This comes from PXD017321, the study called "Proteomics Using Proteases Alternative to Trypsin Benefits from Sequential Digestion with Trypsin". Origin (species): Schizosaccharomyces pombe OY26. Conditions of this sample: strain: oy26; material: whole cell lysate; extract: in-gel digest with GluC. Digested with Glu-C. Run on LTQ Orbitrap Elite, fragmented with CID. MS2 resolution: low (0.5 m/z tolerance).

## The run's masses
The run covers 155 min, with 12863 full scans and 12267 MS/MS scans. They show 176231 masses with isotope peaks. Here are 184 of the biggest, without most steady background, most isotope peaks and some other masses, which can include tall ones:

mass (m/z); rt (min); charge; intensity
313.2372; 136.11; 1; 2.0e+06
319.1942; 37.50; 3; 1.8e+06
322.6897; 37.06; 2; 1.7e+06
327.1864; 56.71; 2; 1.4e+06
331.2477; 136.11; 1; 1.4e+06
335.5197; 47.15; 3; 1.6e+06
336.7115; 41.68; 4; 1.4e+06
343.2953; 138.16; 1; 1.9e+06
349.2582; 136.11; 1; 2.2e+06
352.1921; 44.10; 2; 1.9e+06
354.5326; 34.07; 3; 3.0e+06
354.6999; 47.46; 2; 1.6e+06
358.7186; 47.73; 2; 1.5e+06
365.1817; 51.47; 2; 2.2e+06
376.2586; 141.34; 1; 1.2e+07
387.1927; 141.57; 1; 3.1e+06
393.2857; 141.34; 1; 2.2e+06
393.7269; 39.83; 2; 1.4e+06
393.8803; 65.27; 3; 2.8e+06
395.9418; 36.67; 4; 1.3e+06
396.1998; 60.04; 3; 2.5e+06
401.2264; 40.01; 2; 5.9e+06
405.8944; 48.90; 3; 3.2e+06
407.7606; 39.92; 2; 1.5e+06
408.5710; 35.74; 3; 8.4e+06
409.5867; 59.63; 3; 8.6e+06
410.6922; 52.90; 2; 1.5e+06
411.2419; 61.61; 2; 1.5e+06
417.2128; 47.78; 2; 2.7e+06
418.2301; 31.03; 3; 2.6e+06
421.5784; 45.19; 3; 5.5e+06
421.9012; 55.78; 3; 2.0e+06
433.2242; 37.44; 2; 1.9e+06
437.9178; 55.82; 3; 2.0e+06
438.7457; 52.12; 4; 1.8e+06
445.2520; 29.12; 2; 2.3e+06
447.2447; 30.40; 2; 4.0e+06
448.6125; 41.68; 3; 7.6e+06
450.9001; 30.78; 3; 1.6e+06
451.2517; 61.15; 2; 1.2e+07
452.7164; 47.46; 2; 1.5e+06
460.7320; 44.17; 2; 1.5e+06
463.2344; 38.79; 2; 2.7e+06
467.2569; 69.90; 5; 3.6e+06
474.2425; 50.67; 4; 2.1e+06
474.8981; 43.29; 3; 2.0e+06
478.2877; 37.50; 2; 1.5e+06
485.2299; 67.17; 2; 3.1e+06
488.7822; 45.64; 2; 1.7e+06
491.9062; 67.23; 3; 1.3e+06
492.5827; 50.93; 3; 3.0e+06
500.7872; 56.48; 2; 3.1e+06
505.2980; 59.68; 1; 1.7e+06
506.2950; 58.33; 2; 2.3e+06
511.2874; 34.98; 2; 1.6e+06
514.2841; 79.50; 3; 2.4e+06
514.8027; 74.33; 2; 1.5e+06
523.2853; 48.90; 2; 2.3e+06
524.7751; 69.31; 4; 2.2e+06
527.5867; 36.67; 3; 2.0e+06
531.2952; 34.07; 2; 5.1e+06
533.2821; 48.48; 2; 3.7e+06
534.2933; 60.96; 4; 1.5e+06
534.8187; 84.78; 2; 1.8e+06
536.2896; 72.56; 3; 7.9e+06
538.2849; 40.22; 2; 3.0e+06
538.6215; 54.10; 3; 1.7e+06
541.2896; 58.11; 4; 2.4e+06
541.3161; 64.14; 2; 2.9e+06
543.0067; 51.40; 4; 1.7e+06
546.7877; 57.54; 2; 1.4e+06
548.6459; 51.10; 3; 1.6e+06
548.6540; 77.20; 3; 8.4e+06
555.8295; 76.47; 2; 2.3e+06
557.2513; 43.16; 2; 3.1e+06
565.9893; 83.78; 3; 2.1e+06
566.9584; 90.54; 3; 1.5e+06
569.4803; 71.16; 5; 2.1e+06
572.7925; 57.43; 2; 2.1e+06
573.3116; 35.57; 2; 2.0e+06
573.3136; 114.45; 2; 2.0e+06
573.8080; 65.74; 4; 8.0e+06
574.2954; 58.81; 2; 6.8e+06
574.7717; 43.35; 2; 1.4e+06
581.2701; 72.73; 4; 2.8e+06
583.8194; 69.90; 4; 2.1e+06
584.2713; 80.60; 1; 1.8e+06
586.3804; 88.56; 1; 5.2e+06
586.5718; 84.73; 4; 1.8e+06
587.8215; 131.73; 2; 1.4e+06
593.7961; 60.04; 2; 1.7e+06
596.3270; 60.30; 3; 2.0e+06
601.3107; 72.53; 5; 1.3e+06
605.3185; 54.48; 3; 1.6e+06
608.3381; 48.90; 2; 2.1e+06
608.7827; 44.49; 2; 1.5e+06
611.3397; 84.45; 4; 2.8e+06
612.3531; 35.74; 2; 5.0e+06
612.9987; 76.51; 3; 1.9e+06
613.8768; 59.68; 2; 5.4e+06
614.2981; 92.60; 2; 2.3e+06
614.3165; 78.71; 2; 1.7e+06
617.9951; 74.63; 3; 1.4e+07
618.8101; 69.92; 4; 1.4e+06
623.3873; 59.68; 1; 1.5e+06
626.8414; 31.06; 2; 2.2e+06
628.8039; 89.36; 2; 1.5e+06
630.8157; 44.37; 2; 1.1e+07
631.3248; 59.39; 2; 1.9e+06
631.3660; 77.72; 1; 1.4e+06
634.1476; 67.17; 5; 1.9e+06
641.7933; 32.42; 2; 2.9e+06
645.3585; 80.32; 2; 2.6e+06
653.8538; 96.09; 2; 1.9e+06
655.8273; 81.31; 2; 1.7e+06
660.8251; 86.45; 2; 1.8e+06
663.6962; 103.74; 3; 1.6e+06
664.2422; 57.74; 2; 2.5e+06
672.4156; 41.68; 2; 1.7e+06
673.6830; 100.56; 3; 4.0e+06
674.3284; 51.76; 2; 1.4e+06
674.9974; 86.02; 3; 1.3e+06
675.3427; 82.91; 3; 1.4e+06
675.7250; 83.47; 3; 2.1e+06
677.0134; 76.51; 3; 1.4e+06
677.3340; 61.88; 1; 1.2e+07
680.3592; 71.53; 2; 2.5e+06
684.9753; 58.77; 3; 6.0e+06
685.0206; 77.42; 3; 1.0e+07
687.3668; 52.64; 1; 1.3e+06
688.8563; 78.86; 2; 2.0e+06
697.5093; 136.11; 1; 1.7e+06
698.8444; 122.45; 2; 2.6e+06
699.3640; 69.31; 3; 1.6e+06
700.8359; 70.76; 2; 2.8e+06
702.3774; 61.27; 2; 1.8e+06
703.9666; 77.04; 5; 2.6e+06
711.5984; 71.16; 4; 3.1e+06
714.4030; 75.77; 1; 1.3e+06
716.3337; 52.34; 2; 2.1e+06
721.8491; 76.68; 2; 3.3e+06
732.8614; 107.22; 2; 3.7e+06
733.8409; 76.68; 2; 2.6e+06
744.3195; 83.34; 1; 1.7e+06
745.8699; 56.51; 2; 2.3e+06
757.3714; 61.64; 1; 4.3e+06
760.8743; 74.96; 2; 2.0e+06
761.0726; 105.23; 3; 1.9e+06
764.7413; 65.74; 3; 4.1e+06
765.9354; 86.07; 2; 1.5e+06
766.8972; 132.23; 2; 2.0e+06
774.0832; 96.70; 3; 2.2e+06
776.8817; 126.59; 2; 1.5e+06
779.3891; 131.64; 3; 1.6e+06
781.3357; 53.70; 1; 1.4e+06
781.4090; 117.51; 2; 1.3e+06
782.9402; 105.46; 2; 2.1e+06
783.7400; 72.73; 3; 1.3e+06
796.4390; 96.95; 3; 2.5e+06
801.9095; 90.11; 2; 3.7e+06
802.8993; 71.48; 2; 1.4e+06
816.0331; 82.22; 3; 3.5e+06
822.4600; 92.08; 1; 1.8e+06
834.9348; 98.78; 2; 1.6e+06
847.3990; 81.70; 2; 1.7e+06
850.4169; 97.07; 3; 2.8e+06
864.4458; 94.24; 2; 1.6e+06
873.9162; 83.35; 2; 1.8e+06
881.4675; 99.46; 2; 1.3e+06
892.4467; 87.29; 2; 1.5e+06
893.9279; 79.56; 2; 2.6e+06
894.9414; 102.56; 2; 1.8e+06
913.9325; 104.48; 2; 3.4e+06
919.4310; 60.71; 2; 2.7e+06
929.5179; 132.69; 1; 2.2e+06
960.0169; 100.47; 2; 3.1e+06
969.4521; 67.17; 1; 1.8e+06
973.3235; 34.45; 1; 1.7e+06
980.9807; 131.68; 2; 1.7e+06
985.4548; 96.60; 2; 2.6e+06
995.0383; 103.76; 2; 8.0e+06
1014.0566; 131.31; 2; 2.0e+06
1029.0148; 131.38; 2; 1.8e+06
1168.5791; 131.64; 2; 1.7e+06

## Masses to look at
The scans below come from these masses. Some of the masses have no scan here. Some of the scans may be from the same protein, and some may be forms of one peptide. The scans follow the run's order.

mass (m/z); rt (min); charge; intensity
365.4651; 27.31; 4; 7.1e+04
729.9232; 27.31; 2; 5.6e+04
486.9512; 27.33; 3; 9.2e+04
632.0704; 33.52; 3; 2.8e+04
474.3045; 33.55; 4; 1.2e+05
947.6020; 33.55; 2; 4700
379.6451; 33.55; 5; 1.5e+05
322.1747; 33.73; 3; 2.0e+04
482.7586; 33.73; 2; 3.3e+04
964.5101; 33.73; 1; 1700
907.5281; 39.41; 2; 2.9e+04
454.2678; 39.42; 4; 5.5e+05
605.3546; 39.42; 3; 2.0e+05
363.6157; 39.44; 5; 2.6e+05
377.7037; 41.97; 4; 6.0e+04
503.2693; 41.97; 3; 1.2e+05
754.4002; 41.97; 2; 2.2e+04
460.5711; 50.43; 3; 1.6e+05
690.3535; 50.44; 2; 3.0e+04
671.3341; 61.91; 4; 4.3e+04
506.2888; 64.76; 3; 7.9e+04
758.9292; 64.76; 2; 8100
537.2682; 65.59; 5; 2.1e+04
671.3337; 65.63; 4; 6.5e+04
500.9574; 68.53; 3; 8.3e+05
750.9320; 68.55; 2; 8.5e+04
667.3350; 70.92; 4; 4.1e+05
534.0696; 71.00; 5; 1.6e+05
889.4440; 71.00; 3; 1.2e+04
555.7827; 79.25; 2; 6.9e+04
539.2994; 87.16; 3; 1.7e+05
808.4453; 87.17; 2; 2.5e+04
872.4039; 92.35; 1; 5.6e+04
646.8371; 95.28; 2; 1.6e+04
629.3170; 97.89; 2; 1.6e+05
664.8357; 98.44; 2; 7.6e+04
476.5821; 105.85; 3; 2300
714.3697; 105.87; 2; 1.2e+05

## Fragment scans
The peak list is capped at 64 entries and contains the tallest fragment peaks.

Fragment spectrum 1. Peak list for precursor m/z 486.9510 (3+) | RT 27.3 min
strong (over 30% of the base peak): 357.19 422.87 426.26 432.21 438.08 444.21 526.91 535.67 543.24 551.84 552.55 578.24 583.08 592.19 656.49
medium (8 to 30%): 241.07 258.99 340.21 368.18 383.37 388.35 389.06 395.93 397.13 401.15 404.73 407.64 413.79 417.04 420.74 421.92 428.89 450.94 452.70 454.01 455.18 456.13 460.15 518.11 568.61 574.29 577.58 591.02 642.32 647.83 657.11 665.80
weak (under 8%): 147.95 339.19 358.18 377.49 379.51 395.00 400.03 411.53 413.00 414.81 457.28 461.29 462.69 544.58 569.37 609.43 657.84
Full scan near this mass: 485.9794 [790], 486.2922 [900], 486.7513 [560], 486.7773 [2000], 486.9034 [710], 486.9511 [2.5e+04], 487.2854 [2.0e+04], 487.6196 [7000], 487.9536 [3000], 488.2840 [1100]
Peptide matches: {"KIDRRSGKKIEE": 0.99}
Source protein: Elongation factor 1-alpha-A (tef101, P0CT53) (or a close relative)
Ions assigned: {"147.95": "y1+", "339.19": "b3-H2O+", "340.21": "b3-NH3+", "357.19": "b3+", "358.18": "b3+ 13C", "395.93": "y7++", "407.64": "b7++", "438.08": "b11+++", "518.11": "y4+", "535.67": "b9++", "551.84": "y9++", "592.19": "b10++", "609.43": "y10++", "656.49": "b11++", "665.80": "y11++"}

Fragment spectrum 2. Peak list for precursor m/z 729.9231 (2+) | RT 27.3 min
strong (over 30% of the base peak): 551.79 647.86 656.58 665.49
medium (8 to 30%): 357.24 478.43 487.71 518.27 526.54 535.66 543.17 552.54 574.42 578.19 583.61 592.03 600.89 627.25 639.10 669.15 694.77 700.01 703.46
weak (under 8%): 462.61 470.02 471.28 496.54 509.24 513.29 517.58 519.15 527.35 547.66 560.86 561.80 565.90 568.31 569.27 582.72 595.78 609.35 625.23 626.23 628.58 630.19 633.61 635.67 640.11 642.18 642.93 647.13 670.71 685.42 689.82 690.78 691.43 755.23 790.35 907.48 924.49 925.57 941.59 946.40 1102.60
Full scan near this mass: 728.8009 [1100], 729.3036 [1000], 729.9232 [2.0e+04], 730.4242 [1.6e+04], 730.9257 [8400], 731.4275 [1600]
The same neutral mass as scan 1, in a different charge state and at about the same time. The peaks in common include that scan's b3+, b10++, b11++, y4+ and y9++.
Peptide matches: {"KIDRRSGKKIEE": 0.99}
Source protein: Elongation factor 1-alpha-A (tef101, P0CT53) (or a close relative)
Ions assigned: {"357.24": "b3+", "513.29": "b4+", "518.27": "y4+", "519.15": "y4+ 13C", "551.79": "y9++", "592.03": "b10++", "656.58": "b11++", "685.42": "y6-H2O+", "703.46": "y6+", "790.35": "y7+", "924.49": "b8-NH3+", "941.59": "b8+", "946.40": "y8+", "1102.60": "y9+"}

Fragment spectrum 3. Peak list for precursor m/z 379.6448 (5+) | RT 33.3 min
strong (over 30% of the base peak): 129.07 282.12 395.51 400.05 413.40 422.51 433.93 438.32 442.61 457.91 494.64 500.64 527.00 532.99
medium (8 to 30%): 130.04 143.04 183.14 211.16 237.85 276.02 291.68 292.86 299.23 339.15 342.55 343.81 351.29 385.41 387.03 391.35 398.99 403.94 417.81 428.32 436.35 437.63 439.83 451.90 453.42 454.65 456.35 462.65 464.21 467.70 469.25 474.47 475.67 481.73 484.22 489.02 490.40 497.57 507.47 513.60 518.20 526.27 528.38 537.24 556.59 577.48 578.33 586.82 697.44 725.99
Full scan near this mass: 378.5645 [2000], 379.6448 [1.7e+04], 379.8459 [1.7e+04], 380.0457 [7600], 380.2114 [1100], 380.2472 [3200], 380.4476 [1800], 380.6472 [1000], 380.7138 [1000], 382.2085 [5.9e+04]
Peptide matches: {"KVAPGAAKVTKAAVKAGAKK": 0.99}
Source protein: Elongation factor 1-alpha-A (tef101, P0CT53) (or a close relative)
Ions assigned: {"129.07": "y1-H2O+", "211.16": "b2-NH3+", "299.23": "b3+", "422.51": "y9++", "453.42": "b5+ or b10-H2O++", "457.91": "y14+++", "474.47": "y5+ or b15+++", "500.64": "y16+++", "526.27": "b11++", "532.99": "y17+++"}

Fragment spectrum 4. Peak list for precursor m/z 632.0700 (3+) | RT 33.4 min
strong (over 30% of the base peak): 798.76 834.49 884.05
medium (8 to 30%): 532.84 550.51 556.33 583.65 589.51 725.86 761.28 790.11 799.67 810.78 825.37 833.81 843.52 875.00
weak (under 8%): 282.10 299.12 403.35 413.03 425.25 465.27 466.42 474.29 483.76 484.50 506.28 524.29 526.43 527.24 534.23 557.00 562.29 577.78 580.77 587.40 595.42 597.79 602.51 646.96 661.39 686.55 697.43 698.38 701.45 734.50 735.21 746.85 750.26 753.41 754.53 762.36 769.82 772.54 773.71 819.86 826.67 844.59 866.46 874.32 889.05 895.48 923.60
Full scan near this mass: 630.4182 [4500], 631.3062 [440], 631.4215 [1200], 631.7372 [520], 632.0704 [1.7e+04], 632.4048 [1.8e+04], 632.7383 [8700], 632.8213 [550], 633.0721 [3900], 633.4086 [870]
Peptide matches: {"KVAPGAAKVTKAAVKAGAKK": 0.99}
Source protein: Elongation factor 1-alpha-A (tef101, P0CT53) (or a close relative)
Ions assigned: {"299.12": "b3+", "403.35": "y4+", "474.29": "y5+", "524.29": "b6+", "532.84": "y17+++", "556.33": "y18+++", "583.65": "b19+++ or y19-H2O+++", "589.51": "y19+++", "595.42": "b7+", "602.51": "y6+", "701.45": "y7+", "772.54": "y8+", "773.71": "y8+ 13C", "798.76": "y17++", "810.78": "b18++", "834.49": "y18++", "843.52": "y9+", "844.59": "y9+ 13C", "884.05": "y19++", "923.60": "b10+"}

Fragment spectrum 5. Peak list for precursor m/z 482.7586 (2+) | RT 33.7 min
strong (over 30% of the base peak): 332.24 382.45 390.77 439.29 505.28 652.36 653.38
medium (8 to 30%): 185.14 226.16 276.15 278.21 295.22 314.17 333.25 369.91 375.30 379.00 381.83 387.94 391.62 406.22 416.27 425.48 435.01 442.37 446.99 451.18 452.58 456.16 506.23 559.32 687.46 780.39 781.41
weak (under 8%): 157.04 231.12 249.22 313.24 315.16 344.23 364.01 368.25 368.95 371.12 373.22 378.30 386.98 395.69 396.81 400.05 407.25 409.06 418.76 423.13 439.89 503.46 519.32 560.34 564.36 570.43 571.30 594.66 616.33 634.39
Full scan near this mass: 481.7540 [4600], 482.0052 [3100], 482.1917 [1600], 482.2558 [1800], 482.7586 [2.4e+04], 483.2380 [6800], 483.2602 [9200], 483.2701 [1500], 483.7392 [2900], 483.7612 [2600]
Peptide matches: {"SPKFVKSGD": 0.99}
Source protein: Elongation factor 1-alpha-A (tef101, P0CT53) (or a close relative)
Ions assigned: {"157.04": "a2+", "185.14": "b2+", "278.21": "y3+", "295.22": "b3-H2O+", "313.24": "b3+", "387.94": "b7++", "390.77": "y7++", "406.22": "y4+", "407.25": "y4+ 13C", "416.27": "b8++", "439.29": "y8++", "505.28": "y5+", "506.23": "y5+ 13C", "559.32": "b5+", "560.34": "b5+ 13C", "634.39": "y6-H2O+", "652.36": "y6+", "653.38": "y6+ 13C", "687.46": "b6+", "780.39": "y7+", "781.41": "y7+ 13C"}

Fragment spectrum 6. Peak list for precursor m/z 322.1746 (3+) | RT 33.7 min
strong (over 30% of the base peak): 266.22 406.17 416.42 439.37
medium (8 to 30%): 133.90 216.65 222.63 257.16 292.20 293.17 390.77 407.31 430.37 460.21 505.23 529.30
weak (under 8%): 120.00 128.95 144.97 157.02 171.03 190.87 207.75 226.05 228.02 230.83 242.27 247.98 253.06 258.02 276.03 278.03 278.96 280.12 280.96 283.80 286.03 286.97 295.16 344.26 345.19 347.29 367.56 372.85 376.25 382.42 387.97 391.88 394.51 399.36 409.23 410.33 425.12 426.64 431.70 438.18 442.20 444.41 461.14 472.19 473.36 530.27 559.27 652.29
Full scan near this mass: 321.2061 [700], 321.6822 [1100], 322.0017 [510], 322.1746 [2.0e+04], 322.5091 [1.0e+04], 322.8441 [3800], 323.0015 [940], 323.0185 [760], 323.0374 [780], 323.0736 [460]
The same neutral mass as scan 5, at another charge and at about the same time. Recurring here: that scan's b5+, b8++, y3+, y4+, y5+, y6+, y7++ and y8++.
Peptide matches: {"SPKFVKSGD": 0.99}
Source protein: Elongation factor 1-alpha-A (tef101, P0CT53) (or a close relative)
Ions assigned: {"120.00": "immonium F", "133.90": "y1+", "278.03": "y3+", "295.16": "b3-H2O+", "390.77": "y7++", "406.17": "y4+", "407.31": "y4+ 13C", "416.42": "b8++", "430.37": "y8-H2O++", "439.37": "y8++", "460.21": "b4+", "461.14": "b4+ 13C", "505.23": "y5+", "559.27": "b5+", "652.29": "y6+"}

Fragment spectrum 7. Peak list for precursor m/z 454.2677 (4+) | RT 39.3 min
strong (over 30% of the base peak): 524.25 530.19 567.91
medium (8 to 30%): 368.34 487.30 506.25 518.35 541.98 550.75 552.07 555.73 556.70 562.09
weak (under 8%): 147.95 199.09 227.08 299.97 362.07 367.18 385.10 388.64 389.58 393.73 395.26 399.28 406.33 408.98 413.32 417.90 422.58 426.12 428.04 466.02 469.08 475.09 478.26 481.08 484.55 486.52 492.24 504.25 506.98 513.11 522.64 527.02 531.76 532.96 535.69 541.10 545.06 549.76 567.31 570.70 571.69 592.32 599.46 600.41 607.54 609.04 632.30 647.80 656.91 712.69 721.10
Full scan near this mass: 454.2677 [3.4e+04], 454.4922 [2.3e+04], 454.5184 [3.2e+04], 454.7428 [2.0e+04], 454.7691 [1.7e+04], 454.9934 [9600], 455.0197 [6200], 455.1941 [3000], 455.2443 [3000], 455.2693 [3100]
Compared with scan 1, the neutral mass is about 355.21 Da heavier. The peaks in common include that scan's y1+, y4+ and y9++.
Peptide matches: {"LIEKIDRRSGKKIEE": 0.98}
Source protein: Elongation factor 1-alpha-A (tef101, P0CT53) (or a close relative)
Ions assigned: {"147.95": "y1+", "199.09": "a2+", "368.34": "y9+++", "487.30": "y12+++", "518.35": "y4+", "524.25": "y13-H2O+++", "530.19": "y13+++", "552.07": "y9++", "556.70": "b9++ or b14+++", "567.91": "y14+++"}

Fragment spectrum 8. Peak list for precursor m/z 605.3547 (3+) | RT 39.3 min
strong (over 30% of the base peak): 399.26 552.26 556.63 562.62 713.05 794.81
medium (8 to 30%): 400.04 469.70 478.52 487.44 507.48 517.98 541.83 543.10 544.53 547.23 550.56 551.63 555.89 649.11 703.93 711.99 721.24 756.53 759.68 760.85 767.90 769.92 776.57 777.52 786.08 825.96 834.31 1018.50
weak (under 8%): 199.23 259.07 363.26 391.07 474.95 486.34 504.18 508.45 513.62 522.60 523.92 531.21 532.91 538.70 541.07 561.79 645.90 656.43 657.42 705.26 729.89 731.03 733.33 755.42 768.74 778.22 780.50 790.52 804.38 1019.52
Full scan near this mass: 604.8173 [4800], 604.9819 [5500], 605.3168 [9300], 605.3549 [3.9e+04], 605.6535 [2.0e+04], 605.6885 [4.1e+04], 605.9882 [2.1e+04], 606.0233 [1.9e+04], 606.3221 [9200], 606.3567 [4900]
Against scan 2, this peptide measures about 355.21 Da heavier. The peaks in common include that scan's y7+ and y9++. Moved by the same mass, divided by the ion's charge: scan 2's b10++ to 769.92 (b13++ here), b11++ to 834.31 (b14++ here).
Peptide matches: {"LIEKIDRRSGKKIEE": 0.99}
Source protein: Elongation factor 1-alpha-A (tef101, P0CT53) (or a close relative)
Ions assigned: {"199.23": "a2+", "259.07": "y2-H2O+", "552.26": "y9++", "556.63": "b9++ or b14+++", "649.11": "b11++", "703.93": "b12-H2O++", "713.05": "b12++", "729.89": "y12++", "769.92": "b13++", "790.52": "y7+", "794.81": "y13++", "834.31": "b14++"}

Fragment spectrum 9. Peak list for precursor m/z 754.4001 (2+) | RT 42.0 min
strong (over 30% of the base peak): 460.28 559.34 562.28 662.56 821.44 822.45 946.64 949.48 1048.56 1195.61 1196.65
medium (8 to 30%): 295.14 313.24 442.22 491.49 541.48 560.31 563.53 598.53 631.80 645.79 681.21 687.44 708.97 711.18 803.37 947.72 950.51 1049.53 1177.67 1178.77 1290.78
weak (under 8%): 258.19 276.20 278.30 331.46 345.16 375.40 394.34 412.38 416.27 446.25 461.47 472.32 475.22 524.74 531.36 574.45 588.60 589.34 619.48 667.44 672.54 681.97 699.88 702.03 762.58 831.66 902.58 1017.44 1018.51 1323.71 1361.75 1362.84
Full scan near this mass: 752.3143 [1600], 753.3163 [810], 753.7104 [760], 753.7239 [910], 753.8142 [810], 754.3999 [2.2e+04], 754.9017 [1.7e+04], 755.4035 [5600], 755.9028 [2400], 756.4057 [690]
Relative to scan 5, this peptide measures about 543.28 Da heavier. The peaks in common include that scan's b3+, b5+, b6+ and b8++. Shifted by that mass: that scan's y3+ to 821.44 (y8+ here), y4+ to 949.48 (y9+ here), y5+ to 1048.56 (y10+ here), y6+ to 1195.61 (y11+ here), y7+ to 1323.71 (y12+ here).
Peptide matches: {"SPKFVKSGDAC[+57.0215]IAK": 0.99}
Source protein: Elongation factor 1-alpha-A (tef101, P0CT53) (or a close relative)
Ions assigned: {"295.14": "b3-H2O+", "313.24": "b3+", "416.27": "b8++", "442.22": "b4-H2O+", "460.28": "b4+", "461.47": "b4+ 13C", "475.22": "y9++", "524.74": "y10++", "531.36": "a5+", "541.48": "b5-H2O+", "559.34": "b5+", "560.31": "b5+ 13C", "562.28": "y5+", "598.53": "y11++", "645.79": "b12++", "662.56": "y12++", "687.44": "b6+", "711.18": "y13++", "803.37": "y8-H2O+", "821.44": "y8+", "822.45": "y8+ 13C", "946.64": "b9+", "947.72": "b9+ 13C", "949.48": "y9+", "950.51": "y9+ 13C", "1017.44": "b10+", "1048.56": "y10+", "1049.53": "y10+ 13C", "1177.67": "b11+ or y11-H2O+", "1195.61": "y11+", "1196.65": "y11+ 13C", "1290.78": "b12+", "1323.71": "y12+", "1361.75": "b13+", "1362.84": "b13+ 13C"}

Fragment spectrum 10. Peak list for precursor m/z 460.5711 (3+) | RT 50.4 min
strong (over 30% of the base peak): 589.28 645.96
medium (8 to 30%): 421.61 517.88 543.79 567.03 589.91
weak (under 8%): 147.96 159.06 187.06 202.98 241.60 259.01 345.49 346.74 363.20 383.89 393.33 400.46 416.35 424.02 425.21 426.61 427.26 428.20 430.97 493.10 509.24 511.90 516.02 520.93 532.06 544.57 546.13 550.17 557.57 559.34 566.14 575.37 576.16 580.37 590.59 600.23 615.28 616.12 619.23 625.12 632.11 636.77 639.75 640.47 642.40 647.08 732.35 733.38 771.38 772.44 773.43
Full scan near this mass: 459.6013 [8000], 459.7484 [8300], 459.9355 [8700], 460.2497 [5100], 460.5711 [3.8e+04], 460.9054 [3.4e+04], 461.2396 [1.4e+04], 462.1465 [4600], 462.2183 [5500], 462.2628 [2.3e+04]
Peptide matches: {"SPKFVKSGDAC[+57.0215]IA": 0.99}
Source protein: Elongation factor 1-alpha-A (tef101, P0CT53) (or a close relative)
Ions assigned: {"509.24": "b10++", "559.34": "b5+", "580.37": "b11-H2O++", "589.28": "b11++", "645.96": "b12++"}

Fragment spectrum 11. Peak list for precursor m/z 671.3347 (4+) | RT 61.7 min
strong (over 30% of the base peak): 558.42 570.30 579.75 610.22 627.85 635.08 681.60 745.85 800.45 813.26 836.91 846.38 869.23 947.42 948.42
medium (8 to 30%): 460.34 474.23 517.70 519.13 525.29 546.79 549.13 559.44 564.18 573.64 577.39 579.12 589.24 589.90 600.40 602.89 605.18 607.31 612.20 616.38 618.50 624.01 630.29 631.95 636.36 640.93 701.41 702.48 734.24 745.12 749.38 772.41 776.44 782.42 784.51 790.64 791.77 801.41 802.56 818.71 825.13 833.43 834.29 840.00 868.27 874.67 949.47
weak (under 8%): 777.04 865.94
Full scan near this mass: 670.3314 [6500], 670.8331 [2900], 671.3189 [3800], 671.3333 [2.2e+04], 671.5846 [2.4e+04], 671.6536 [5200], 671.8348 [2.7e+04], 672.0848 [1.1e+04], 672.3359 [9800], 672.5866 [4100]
Peptide matches: {"SPKFVKSGDAC[+57.0215]IAKM[+15.9949]VPSKPMC[+57.0215]VE": 0.99}
Source protein: Elongation factor 1-alpha-A (tef101, P0CT53) (or a close relative)
Ions assigned: {"460.34": "b4+", "579.75": "y15+++ or b16+++", "635.08": "y5+", "681.60": "b13++", "745.85": "b14++", "865.94": "y23+++", "869.23": "y15++", "947.42": "y8+", "948.42": "y8+ 13C"}

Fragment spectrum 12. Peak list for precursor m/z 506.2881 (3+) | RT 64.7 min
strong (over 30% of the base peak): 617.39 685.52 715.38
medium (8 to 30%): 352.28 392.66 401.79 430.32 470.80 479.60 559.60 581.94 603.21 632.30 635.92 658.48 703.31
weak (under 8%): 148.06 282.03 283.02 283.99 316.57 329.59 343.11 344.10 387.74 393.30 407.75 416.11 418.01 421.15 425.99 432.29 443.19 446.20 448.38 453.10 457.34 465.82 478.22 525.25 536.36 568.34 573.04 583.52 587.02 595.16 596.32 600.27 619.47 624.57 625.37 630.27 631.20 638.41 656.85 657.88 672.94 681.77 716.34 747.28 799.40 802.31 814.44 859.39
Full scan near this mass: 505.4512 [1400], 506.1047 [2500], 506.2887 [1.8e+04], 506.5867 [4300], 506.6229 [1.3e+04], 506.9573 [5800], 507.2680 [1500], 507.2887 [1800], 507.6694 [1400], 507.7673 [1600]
Peptide matches: {"M[+15.9949]RQTVAVGVIKAVE": 0.99}
Source protein: Elongation factor 1-alpha-A (tef101, P0CT53) (or a close relative)
Ions assigned: {"148.06": "y1+", "352.28": "b6++", "392.66": "b7-H2O++", "401.79": "b7++", "407.75": "y8++", "430.32": "b8++", "432.29": "b3+", "446.20": "y4+", "470.80": "b9-H2O++", "479.60": "b9++", "536.36": "b10++", "632.30": "b5+", "635.92": "b12++", "658.48": "y6+", "685.52": "y13++ or b13++", "703.31": "b6+", "715.38": "y7+", "716.34": "y7+ 13C", "802.31": "b7+", "814.44": "y8+", "859.39": "b8+"}

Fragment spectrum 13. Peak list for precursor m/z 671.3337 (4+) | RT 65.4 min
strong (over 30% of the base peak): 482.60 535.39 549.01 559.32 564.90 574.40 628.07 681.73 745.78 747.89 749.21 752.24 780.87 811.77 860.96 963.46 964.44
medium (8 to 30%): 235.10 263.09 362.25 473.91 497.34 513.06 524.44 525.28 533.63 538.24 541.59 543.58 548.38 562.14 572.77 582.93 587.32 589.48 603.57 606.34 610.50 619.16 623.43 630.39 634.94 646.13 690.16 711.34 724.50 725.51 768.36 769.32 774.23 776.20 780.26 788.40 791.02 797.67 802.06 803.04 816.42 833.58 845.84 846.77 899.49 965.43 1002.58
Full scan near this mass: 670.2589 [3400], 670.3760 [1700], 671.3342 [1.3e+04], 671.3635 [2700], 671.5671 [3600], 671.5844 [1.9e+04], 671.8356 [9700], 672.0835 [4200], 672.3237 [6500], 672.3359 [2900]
Against scan 10, this peptide measures about 1302.61 Da heavier. The peaks in common include scan 10's b5+, b11++ and b12++.
Peptide matches: {"SPKFVKSGDAC[+57.0215]IAKMVPSKPM[+15.9949]C[+57.0215]VE": 0.95}
Source protein: Elongation factor 1-alpha-A (tef101, P0CT53) (or a close relative)
Ions assigned: {"473.91": "b9++", "559.32": "b5+", "589.48": "b11++", "646.13": "b12++", "681.73": "b13++", "745.78": "b14++", "833.58": "y14++ or y22+++", "963.46": "y8+", "964.44": "y8+ 13C"}

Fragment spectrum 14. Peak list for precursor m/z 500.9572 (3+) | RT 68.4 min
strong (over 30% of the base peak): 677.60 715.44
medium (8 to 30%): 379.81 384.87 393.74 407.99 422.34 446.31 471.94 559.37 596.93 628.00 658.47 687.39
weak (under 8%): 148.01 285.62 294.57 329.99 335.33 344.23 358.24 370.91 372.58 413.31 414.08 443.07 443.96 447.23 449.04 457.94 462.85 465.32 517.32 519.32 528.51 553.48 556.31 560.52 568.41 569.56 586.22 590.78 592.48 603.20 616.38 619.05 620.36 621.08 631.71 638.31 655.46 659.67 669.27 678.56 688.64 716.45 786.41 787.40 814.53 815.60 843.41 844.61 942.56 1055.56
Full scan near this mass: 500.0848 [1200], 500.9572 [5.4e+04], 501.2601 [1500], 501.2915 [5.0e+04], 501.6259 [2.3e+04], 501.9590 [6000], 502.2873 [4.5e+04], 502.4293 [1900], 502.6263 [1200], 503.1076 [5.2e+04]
Compared with scan 12, this peptide measures about 15.99 Da lighter. Recurring here: scan 12's y1+, y4+, y6+, y7+, y8+ and y8++. Moved by the same mass, divided by the ion's charge: scan 12's b5+ to 616.38, b6+ to 687.39, b6++ to 344.23, b7+ to 786.41, b7++ to 393.74.
Peptide matches: {"MRQTVAVGVIKAVE": 0.99}
Source protein: Elongation factor 1-alpha-A (tef101, P0CT53) (or a close relative)
Ions assigned: {"148.01": "y1+", "344.23": "b6++", "358.24": "y7++", "384.87": "b7-H2O++", "393.74": "b7++", "407.99": "y8++", "422.34": "b8++", "446.31": "y4+", "447.23": "y4+ 13C", "462.85": "b9-H2O++", "471.94": "b9++", "528.51": "b10++", "559.37": "y5+", "560.52": "y5+ 13C", "592.48": "b11++", "616.38": "b5+", "628.00": "b12++", "658.47": "y6+", "677.60": "b13++", "687.39": "b6+", "715.44": "y7+", "716.45": "y7+ 13C", "786.41": "b7+", "787.40": "b7+ 13C", "814.53": "y8+", "815.60": "y8+ 13C", "843.41": "b8+", "844.61": "b8+ 13C", "942.56": "b9+"}

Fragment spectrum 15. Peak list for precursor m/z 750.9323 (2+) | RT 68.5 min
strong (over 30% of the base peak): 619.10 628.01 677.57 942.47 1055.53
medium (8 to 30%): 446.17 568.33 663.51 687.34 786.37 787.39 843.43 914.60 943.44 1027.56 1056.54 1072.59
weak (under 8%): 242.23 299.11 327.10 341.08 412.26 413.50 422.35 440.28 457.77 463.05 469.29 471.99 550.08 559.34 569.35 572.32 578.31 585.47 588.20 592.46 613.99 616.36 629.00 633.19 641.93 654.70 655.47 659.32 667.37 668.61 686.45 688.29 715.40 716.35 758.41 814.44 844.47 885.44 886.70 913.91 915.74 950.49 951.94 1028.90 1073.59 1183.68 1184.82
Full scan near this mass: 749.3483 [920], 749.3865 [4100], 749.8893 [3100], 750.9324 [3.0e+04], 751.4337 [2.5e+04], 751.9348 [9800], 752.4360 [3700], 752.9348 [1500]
The same neutral mass as scan 14, at another charge and at about the same time. Shared peaks include that scan's b8+, b9+, b12++, b13++, y4+, y5+, y7+ and y8+.
Peptide matches: {"MRQTVAVGVIKAVE": 0.99}
Source protein: Elongation factor 1-alpha-A (tef101, P0CT53) (or a close relative)
Ions assigned: {"446.17": "y4+", "559.34": "y5+", "616.36": "b5+", "628.01": "b12++", "659.32": "a6+", "677.57": "b13++", "687.34": "b6+", "688.29": "b6+ 13C", "715.40": "y7+", "716.35": "y7+ 13C", "758.41": "a7+", "786.37": "b7+", "787.39": "b7+ 13C", "814.44": "y8+", "843.43": "b8+", "844.47": "b8+ 13C", "885.44": "y9+", "914.60": "a9+", "942.47": "b9+", "943.44": "b9+ 13C", "1027.56": "a10+", "1055.53": "b10+", "1056.54": "b10+ 13C", "1183.68": "b11+", "1184.82": "b11+ 13C"}

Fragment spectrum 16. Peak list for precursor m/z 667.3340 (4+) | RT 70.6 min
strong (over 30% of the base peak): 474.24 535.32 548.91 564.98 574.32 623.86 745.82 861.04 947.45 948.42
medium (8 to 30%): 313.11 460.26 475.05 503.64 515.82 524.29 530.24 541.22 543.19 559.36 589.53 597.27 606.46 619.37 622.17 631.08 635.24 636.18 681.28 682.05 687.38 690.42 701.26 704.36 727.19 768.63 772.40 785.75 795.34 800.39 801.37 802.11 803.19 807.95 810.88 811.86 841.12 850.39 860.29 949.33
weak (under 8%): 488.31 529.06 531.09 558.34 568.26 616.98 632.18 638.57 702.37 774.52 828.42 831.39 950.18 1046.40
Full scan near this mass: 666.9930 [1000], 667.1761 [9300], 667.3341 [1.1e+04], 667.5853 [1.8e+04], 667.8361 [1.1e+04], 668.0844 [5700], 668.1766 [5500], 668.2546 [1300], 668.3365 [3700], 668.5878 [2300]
Relative to scan 13, the neutral mass is about 16.00 Da lighter. Shared peaks include scan 13's b5+ and b13++. Moved by the same mass: that scan's y8+ to 947.45.
Peptide matches: {"SPKFVKSGDAC[+57.0215]IAKMVPSKPMC[+57.0215]VE": 0.99}
Source protein: Elongation factor 1-alpha-A (tef101, P0CT53) (or a close relative)
Ions assigned: {"313.11": "b3+", "460.26": "b4+", "474.24": "y8++ or b9++", "541.22": "b15+++ or b5-H2O+", "559.36": "b5+", "574.32": "b16+++ or y15+++", "589.53": "b11++ or y10++", "635.24": "y5+", "681.28": "b13++", "687.38": "b6+", "745.82": "y13++ or b14++", "774.52": "b7+", "810.88": "b15++", "828.42": "y22+++", "831.39": "b8+", "850.39": "y7+", "947.45": "y8+", "948.42": "y8+ 13C", "1046.40": "y9+"}

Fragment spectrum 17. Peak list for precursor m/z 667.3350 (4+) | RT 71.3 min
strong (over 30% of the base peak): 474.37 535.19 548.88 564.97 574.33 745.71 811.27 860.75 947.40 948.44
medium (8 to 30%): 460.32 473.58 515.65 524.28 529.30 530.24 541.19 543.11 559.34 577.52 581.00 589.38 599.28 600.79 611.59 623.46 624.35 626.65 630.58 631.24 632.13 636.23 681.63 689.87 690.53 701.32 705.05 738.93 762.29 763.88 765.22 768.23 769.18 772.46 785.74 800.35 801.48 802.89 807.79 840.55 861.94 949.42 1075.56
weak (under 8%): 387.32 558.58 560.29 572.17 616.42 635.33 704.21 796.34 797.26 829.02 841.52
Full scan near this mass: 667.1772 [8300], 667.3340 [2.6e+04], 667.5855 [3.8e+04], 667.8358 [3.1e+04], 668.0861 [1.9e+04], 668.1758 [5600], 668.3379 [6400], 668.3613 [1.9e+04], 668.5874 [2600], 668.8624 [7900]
Same precursor as scan 16. Shared peaks include scan 16's b4+, b5+, b13++, b15++, y5+ and y8+.
Peptide matches: {"SPKFVKSGDAC[+57.0215]IAKMVPSKPMC[+57.0215]VE": 0.99}
Source protein: Elongation factor 1-alpha-A (tef101, P0CT53) (or a close relative)
Ions assigned: {"460.32": "b4+", "541.19": "b15+++ or b5-H2O+", "559.34": "b5+", "560.29": "b5+ 13C", "574.33": "y15+++ or b16+++", "589.38": "b11++ or y10++", "635.33": "y5+", "681.63": "b13++", "745.71": "y13++ or b14++", "811.27": "b15++", "947.40": "y8+", "948.44": "y8+ 13C"}

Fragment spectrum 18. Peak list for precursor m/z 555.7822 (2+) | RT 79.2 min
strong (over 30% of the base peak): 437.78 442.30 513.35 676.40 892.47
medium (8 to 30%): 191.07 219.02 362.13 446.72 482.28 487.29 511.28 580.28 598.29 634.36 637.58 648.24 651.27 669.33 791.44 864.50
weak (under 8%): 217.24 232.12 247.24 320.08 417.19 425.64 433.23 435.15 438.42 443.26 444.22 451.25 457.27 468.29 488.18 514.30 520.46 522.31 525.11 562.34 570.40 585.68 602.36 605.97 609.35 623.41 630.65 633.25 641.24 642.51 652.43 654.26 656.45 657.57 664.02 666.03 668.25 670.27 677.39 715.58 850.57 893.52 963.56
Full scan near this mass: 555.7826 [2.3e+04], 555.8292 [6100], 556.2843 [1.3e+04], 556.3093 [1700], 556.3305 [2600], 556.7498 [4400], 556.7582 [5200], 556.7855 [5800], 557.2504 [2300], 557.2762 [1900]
Peptide matches: {"AFTDYAPLGR": 0.99}
Source protein: Elongation factor 1-alpha-A (tef101, P0CT53) (or a close relative)
Ions assigned: {"191.07": "a2+", "219.02": "b2+", "232.12": "y2+", "417.19": "b4-H2O+", "435.15": "b4+", "437.78": "y8-H2O++", "442.30": "y4+", "443.26": "y4+ 13C", "446.72": "y8++", "511.28": "y9-H2O++", "513.35": "y5+", "514.30": "y5+ 13C", "580.28": "b5-H2O+", "598.29": "b5+", "651.27": "b6-H2O+", "652.43": "b6-H2O+ 13C", "669.33": "b6+", "670.27": "b6+ 13C", "676.40": "y6+", "677.39": "y6+ 13C", "791.44": "y7+", "892.47": "y8+", "893.52": "y8+ 13C"}

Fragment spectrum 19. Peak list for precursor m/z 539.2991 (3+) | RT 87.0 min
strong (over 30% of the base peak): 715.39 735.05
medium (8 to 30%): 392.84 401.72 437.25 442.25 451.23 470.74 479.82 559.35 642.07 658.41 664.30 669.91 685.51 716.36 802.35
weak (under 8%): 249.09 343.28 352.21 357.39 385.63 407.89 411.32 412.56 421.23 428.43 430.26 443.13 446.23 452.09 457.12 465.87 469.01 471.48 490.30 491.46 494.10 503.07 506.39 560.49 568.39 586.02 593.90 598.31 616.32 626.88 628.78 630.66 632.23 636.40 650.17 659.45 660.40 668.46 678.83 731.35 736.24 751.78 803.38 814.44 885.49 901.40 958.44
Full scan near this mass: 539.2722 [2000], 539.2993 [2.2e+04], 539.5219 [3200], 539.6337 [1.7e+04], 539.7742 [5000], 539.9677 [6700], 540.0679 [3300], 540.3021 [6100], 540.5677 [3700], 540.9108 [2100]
Relative to scan 15, this peptide measures about 115.03 Da heavier. The peaks in common include that scan's y4+, y5+, y7+, y8+ and y9+. Shifted by that mass, divided by the ion's charge: scan 15's b5+ to 731.35 (b6+ here), b6+ to 802.35 (b7+ here), b7+ to 901.40 (b8+ here), b8+ to 958.44 (b9+ here), b13++ to 735.05 (b14++ here).
Peptide matches: {"DMRQTVAVGVIKAVE": 0.99}
Source protein: Elongation factor 1-alpha-A (tef101, P0CT53) (or a close relative)
Ions assigned: {"392.84": "b7-H2O++", "401.72": "b7++", "407.89": "y8++", "442.25": "b8-H2O++", "446.23": "y4+", "451.23": "b8++", "470.74": "b9-H2O++", "479.82": "b9++", "559.35": "y5+", "560.49": "y5+ 13C", "632.23": "b5+", "658.41": "y6+", "659.45": "y6+ 13C", "685.51": "y13++ or b13++", "715.39": "y7+", "716.36": "y7+ 13C", "731.35": "b6+", "735.05": "b14++", "802.35": "b7+", "803.38": "b7+ 13C", "814.44": "y8+", "885.49": "y9+", "901.40": "b8+", "958.44": "b9+"}

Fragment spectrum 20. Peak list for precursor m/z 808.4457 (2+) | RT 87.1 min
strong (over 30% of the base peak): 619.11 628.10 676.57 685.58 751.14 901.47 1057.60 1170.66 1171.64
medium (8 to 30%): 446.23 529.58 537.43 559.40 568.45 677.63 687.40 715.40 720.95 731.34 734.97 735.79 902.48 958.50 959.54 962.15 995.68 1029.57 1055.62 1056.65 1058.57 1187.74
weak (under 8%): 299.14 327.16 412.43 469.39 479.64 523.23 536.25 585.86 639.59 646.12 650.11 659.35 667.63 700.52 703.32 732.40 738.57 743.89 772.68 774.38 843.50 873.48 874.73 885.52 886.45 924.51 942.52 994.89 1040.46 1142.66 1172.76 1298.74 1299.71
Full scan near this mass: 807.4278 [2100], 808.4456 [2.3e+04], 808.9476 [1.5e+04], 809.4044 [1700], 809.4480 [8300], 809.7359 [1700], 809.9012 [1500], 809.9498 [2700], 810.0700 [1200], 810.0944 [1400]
Same neutral mass as scan 19, in a different charge state and at about the same time. Shared peaks include that scan's b6+, b8+, b9+, b14++, y4+, y5+, y7+ and y9+.
Peptide matches: {"DMRQTVAVGVIKAVE": 0.99}
Source protein: Elongation factor 1-alpha-A (tef101, P0CT53) (or a close relative)
Ions assigned: {"446.23": "y4+", "529.58": "b10++", "559.40": "y5+", "676.57": "y13-H2O++ or b13-H2O++", "685.58": "y13++ or b13++", "703.32": "a6+", "715.40": "y7+", "731.34": "b6+", "732.40": "b6+ 13C", "734.97": "b14++", "751.14": "y14++", "774.38": "a7+", "873.48": "a8+", "885.52": "y9+", "901.47": "b8+", "902.48": "b8+ 13C", "958.50": "b9+", "959.54": "b9+ 13C", "1029.57": "a10+", "1040.46": "b10-NH3+", "1057.60": "b10+", "1058.57": "b10+ 13C", "1142.66": "a11+", "1170.66": "b11+", "1171.64": "b11+ 13C", "1298.74": "b12+", "1299.71": "b12+ 13C"}

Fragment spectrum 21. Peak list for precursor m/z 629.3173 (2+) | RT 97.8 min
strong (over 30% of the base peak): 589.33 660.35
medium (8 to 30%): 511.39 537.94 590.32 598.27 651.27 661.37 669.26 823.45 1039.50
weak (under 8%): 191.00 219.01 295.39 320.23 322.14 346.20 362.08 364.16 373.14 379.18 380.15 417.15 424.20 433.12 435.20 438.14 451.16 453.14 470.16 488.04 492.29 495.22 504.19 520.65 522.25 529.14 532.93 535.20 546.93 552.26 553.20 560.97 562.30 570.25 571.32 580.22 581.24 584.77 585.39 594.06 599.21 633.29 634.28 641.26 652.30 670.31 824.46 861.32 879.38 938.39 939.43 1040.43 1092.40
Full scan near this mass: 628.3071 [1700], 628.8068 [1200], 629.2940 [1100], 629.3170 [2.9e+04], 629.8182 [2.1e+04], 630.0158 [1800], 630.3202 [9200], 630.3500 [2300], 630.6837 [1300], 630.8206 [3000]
Against scan 18, this peptide measures about 147.07 Da heavier. The peaks in common include that scan's b2+, b4+, b5+ and b6+. Moved by the same mass: that scan's y2+ to 379.18 (y3+ here), y4+ to 589.33 (y5+ here), y5+ to 660.35 (y6+ here), y6+ to 823.45 (y7+ here), y7+ to 938.39 (y8+ here).
Peptide matches: {"AFTDYAPLGRF": 0.99}
Source protein: Elongation factor 1-alpha-A (tef101, P0CT53) (or a close relative)
Ions assigned: {"219.01": "b2+", "320.23": "b3+", "322.14": "y2+", "362.08": "y3-NH3+", "379.18": "y3+", "417.15": "b4-H2O+", "435.20": "b4+", "492.29": "y4+", "511.39": "y9-H2O++", "537.94": "b10-H2O++", "570.25": "a5+", "580.22": "b5-H2O+", "589.33": "y5+", "590.32": "y5+ 13C", "598.27": "b5+", "599.21": "b5+ 13C", "651.27": "b6-H2O+", "652.30": "b6-H2O+ 13C", "660.35": "y6+", "661.37": "y6+ 13C", "669.26": "b6+", "670.31": "b6+ 13C", "823.45": "y7+", "824.46": "y7+ 13C", "861.32": "b8-H2O+", "879.38": "b8+", "938.39": "y8+", "939.43": "y8+ 13C", "1039.50": "y9+", "1040.43": "y9+ 13C"}

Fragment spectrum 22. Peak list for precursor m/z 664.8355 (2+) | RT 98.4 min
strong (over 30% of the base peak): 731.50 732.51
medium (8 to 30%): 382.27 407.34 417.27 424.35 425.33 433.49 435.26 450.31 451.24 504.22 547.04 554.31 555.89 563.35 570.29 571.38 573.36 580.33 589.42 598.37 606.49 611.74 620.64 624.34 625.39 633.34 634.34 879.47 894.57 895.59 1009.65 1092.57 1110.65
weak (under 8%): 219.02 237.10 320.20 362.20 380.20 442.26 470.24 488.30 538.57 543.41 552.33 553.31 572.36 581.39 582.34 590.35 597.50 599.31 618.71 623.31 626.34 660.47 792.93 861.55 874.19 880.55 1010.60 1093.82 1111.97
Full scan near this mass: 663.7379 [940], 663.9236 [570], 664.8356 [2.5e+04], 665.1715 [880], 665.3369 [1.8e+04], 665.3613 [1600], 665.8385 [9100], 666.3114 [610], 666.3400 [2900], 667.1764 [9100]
Against scan 21, this peptide measures about 71.04 Da heavier. Recurring here: scan 21's b3+, b4+, b5+ and b8+. Shifted by that mass: scan 21's y3+ to 450.31 (y4+ here), y4+ to 563.35 (y5+ here), y5+ to 660.47 (y6+ here), y6+ to 731.50 (y7+ here), y7+ to 894.57 (y8+ here).
Peptide matches: {"AFTDYAPLGRFA": 0.98}
Source protein: Elongation factor 1-alpha-A (tef101, P0CT53) (or a close relative)
Ions assigned: {"237.10": "y2+", "320.20": "b3+", "407.34": "a4+", "417.27": "b4-H2O+", "435.26": "b4+", "450.31": "y4+", "547.04": "b10++ or y10-H2O++", "555.89": "y10++", "563.35": "y5+", "570.29": "a5+", "580.33": "b5-H2O+", "581.39": "b5-H2O+ 13C", "598.37": "b5+", "599.31": "b5+ 13C", "660.47": "y6+", "731.50": "y7+", "732.51": "y7+ 13C", "861.55": "b8-H2O+", "879.47": "b8+", "880.55": "b8+ 13C", "894.57": "y8+", "895.59": "y8+ 13C", "1009.65": "y9+", "1010.60": "y9+ 13C", "1092.57": "b10+", "1110.65": "y10+"}

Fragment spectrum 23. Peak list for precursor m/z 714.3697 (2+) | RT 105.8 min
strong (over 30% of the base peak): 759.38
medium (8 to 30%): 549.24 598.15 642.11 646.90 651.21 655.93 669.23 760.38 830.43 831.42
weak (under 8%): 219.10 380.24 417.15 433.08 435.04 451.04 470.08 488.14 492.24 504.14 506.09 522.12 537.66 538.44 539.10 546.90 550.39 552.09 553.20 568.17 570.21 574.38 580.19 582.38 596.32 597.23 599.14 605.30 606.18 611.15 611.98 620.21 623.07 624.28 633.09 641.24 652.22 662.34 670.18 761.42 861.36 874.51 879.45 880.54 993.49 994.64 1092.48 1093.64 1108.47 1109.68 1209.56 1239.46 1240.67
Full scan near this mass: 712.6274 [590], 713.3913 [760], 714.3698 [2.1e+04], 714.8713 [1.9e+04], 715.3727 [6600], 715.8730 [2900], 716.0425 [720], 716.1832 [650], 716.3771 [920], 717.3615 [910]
Compared with scan 22, this peptide measures about 99.07 Da heavier. The peaks in common include scan 22's b4+, b5+, b8+ and b10+. Shifted by that mass: that scan's y4+ to 549.24 (y5+ here), y5+ to 662.34 (y6+ here), y6+ to 759.38 (y7+ here), y7+ to 830.43 (y8+ here), y8+ to 993.49 (y9+ here).
Peptide matches: {"AFTDYAPLGRFAV": 0.99}
Source protein: Elongation factor 1-alpha-A (tef101, P0CT53) (or a close relative)
Ions assigned: {"219.10": "b2+", "380.24": "y7++", "417.15": "b4-H2O+", "435.04": "b4+", "492.24": "y4+", "549.24": "y5+", "550.39": "y5+ 13C", "570.21": "a5+", "580.19": "b5-H2O+", "598.15": "b5+", "599.14": "b5+ 13C", "605.30": "y11++", "641.24": "a6+", "646.90": "b12-H2O++", "651.21": "b6-H2O+", "652.22": "b6-H2O+ 13C", "655.93": "b12++", "662.34": "y6+", "669.23": "b6+", "670.18": "b6+ 13C", "759.38": "y7+", "760.38": "y7+ 13C", "830.43": "y8+", "831.42": "y8+ 13C", "861.36": "b8-H2O+", "879.45": "b8+", "880.54": "b8+ 13C", "993.49": "y9+", "994.64": "y9+ 13C", "1092.48": "b10+", "1093.64": "b10+ 13C", "1108.47": "y10+", "1209.56": "y11+", "1239.46": "b11+"}

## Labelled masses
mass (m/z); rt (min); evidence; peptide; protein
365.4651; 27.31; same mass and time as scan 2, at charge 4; KIDRRSGKKIEE; tef101 (or a close relative)
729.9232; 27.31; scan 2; KIDRRSGKKIEE; tef101 (or a close relative)
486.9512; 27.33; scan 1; KIDRRSGKKIEE; tef101 (or a close relative)
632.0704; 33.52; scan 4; KVAPGAAKVTKAAVKAGAKK; tef101 (or a close relative)
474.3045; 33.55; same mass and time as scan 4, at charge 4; KVAPGAAKVTKAAVKAGAKK; tef101 (or a close relative)
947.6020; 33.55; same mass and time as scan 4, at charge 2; KVAPGAAKVTKAAVKAGAKK; tef101 (or a close relative)
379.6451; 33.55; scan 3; KVAPGAAKVTKAAVKAGAKK; tef101 (or a close relative)
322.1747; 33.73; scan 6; SPKFVKSGD; tef101 (or a close relative)
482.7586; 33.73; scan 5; SPKFVKSGD; tef101 (or a close relative)
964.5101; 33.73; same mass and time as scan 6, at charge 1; SPKFVKSGD; tef101 (or a close relative)
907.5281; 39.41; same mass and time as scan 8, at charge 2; LIEKIDRRSGKKIEE; tef101 (or a close relative)
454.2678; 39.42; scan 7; LIEKIDRRSGKKIEE; tef101 (or a close relative)
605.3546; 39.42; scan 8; LIEKIDRRSGKKIEE; tef101 (or a close relative)
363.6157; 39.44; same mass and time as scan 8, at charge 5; LIEKIDRRSGKKIEE; tef101 (or a close relative)
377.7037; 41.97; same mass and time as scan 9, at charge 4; SPKFVKSGDAC[+57.0215]IAK; tef101 (or a close relative)
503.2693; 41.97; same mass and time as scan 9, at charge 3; SPKFVKSGDAC[+57.0215]IAK; tef101 (or a close relative)
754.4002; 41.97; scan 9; SPKFVKSGDAC[+57.0215]IAK; tef101 (or a close relative)
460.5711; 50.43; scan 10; SPKFVKSGDAC[+57.0215]IA; tef101 (or a close relative)
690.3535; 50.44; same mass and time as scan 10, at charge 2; SPKFVKSGDAC[+57.0215]IA; tef101 (or a close relative)
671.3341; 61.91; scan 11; SPKFVKSGDAC[+57.0215]IAKM[+15.9949]VPSKPMC[+57.0215]VE; tef101 (or a close relative)
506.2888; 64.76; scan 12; M[+15.9949]RQTVAVGVIKAVE; tef101 (or a close relative)
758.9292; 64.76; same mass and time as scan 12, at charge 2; M[+15.9949]RQTVAVGVIKAVE; tef101 (or a close relative)
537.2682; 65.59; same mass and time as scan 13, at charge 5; SPKFVKSGDAC[+57.0215]IAKMVPSKPM[+15.9949]C[+57.0215]VE; tef101 (or a close relative)
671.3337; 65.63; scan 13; SPKFVKSGDAC[+57.0215]IAKMVPSKPM[+15.9949]C[+57.0215]VE; tef101 (or a close relative)
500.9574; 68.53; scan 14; MRQTVAVGVIKAVE; tef101 (or a close relative)
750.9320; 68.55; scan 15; MRQTVAVGVIKAVE; tef101 (or a close relative)
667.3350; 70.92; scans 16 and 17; SPKFVKSGDAC[+57.0215]IAKMVPSKPMC[+57.0215]VE; tef101 (or a close relative)
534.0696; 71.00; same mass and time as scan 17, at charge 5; SPKFVKSGDAC[+57.0215]IAKMVPSKPMC[+57.0215]VE; tef101 (or a close relative)
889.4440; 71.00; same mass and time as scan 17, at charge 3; SPKFVKSGDAC[+57.0215]IAKMVPSKPMC[+57.0215]VE; tef101 (or a close relative)
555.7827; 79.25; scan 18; AFTDYAPLGR; tef101 (or a close relative)
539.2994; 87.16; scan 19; DMRQTVAVGVIKAVE; tef101 (or a close relative)
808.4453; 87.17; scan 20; DMRQTVAVGVIKAVE; tef101 (or a close relative)
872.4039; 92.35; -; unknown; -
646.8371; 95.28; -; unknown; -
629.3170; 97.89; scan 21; AFTDYAPLGRF; tef101 (or a close relative)
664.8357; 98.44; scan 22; AFTDYAPLGRFA; tef101 (or a close relative)
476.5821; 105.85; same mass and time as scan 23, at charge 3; AFTDYAPLGRFAV; tef101 (or a close relative)
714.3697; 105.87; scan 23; AFTDYAPLGRFAV; tef101 (or a close relative)

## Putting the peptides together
- Scans 1, 2, 3, 4, 5, 6, 7, 8, 9, 10, 11, 12, 13, 14, 15, 16, 17, 18, 19, 20, 21, 22 and 23: 13 peptides of Elongation factor 1-alpha-A (tef101, P0CT53). These scans cover residues 373-424 and 426-460 of its 460 residues. Each could also come from a close relative.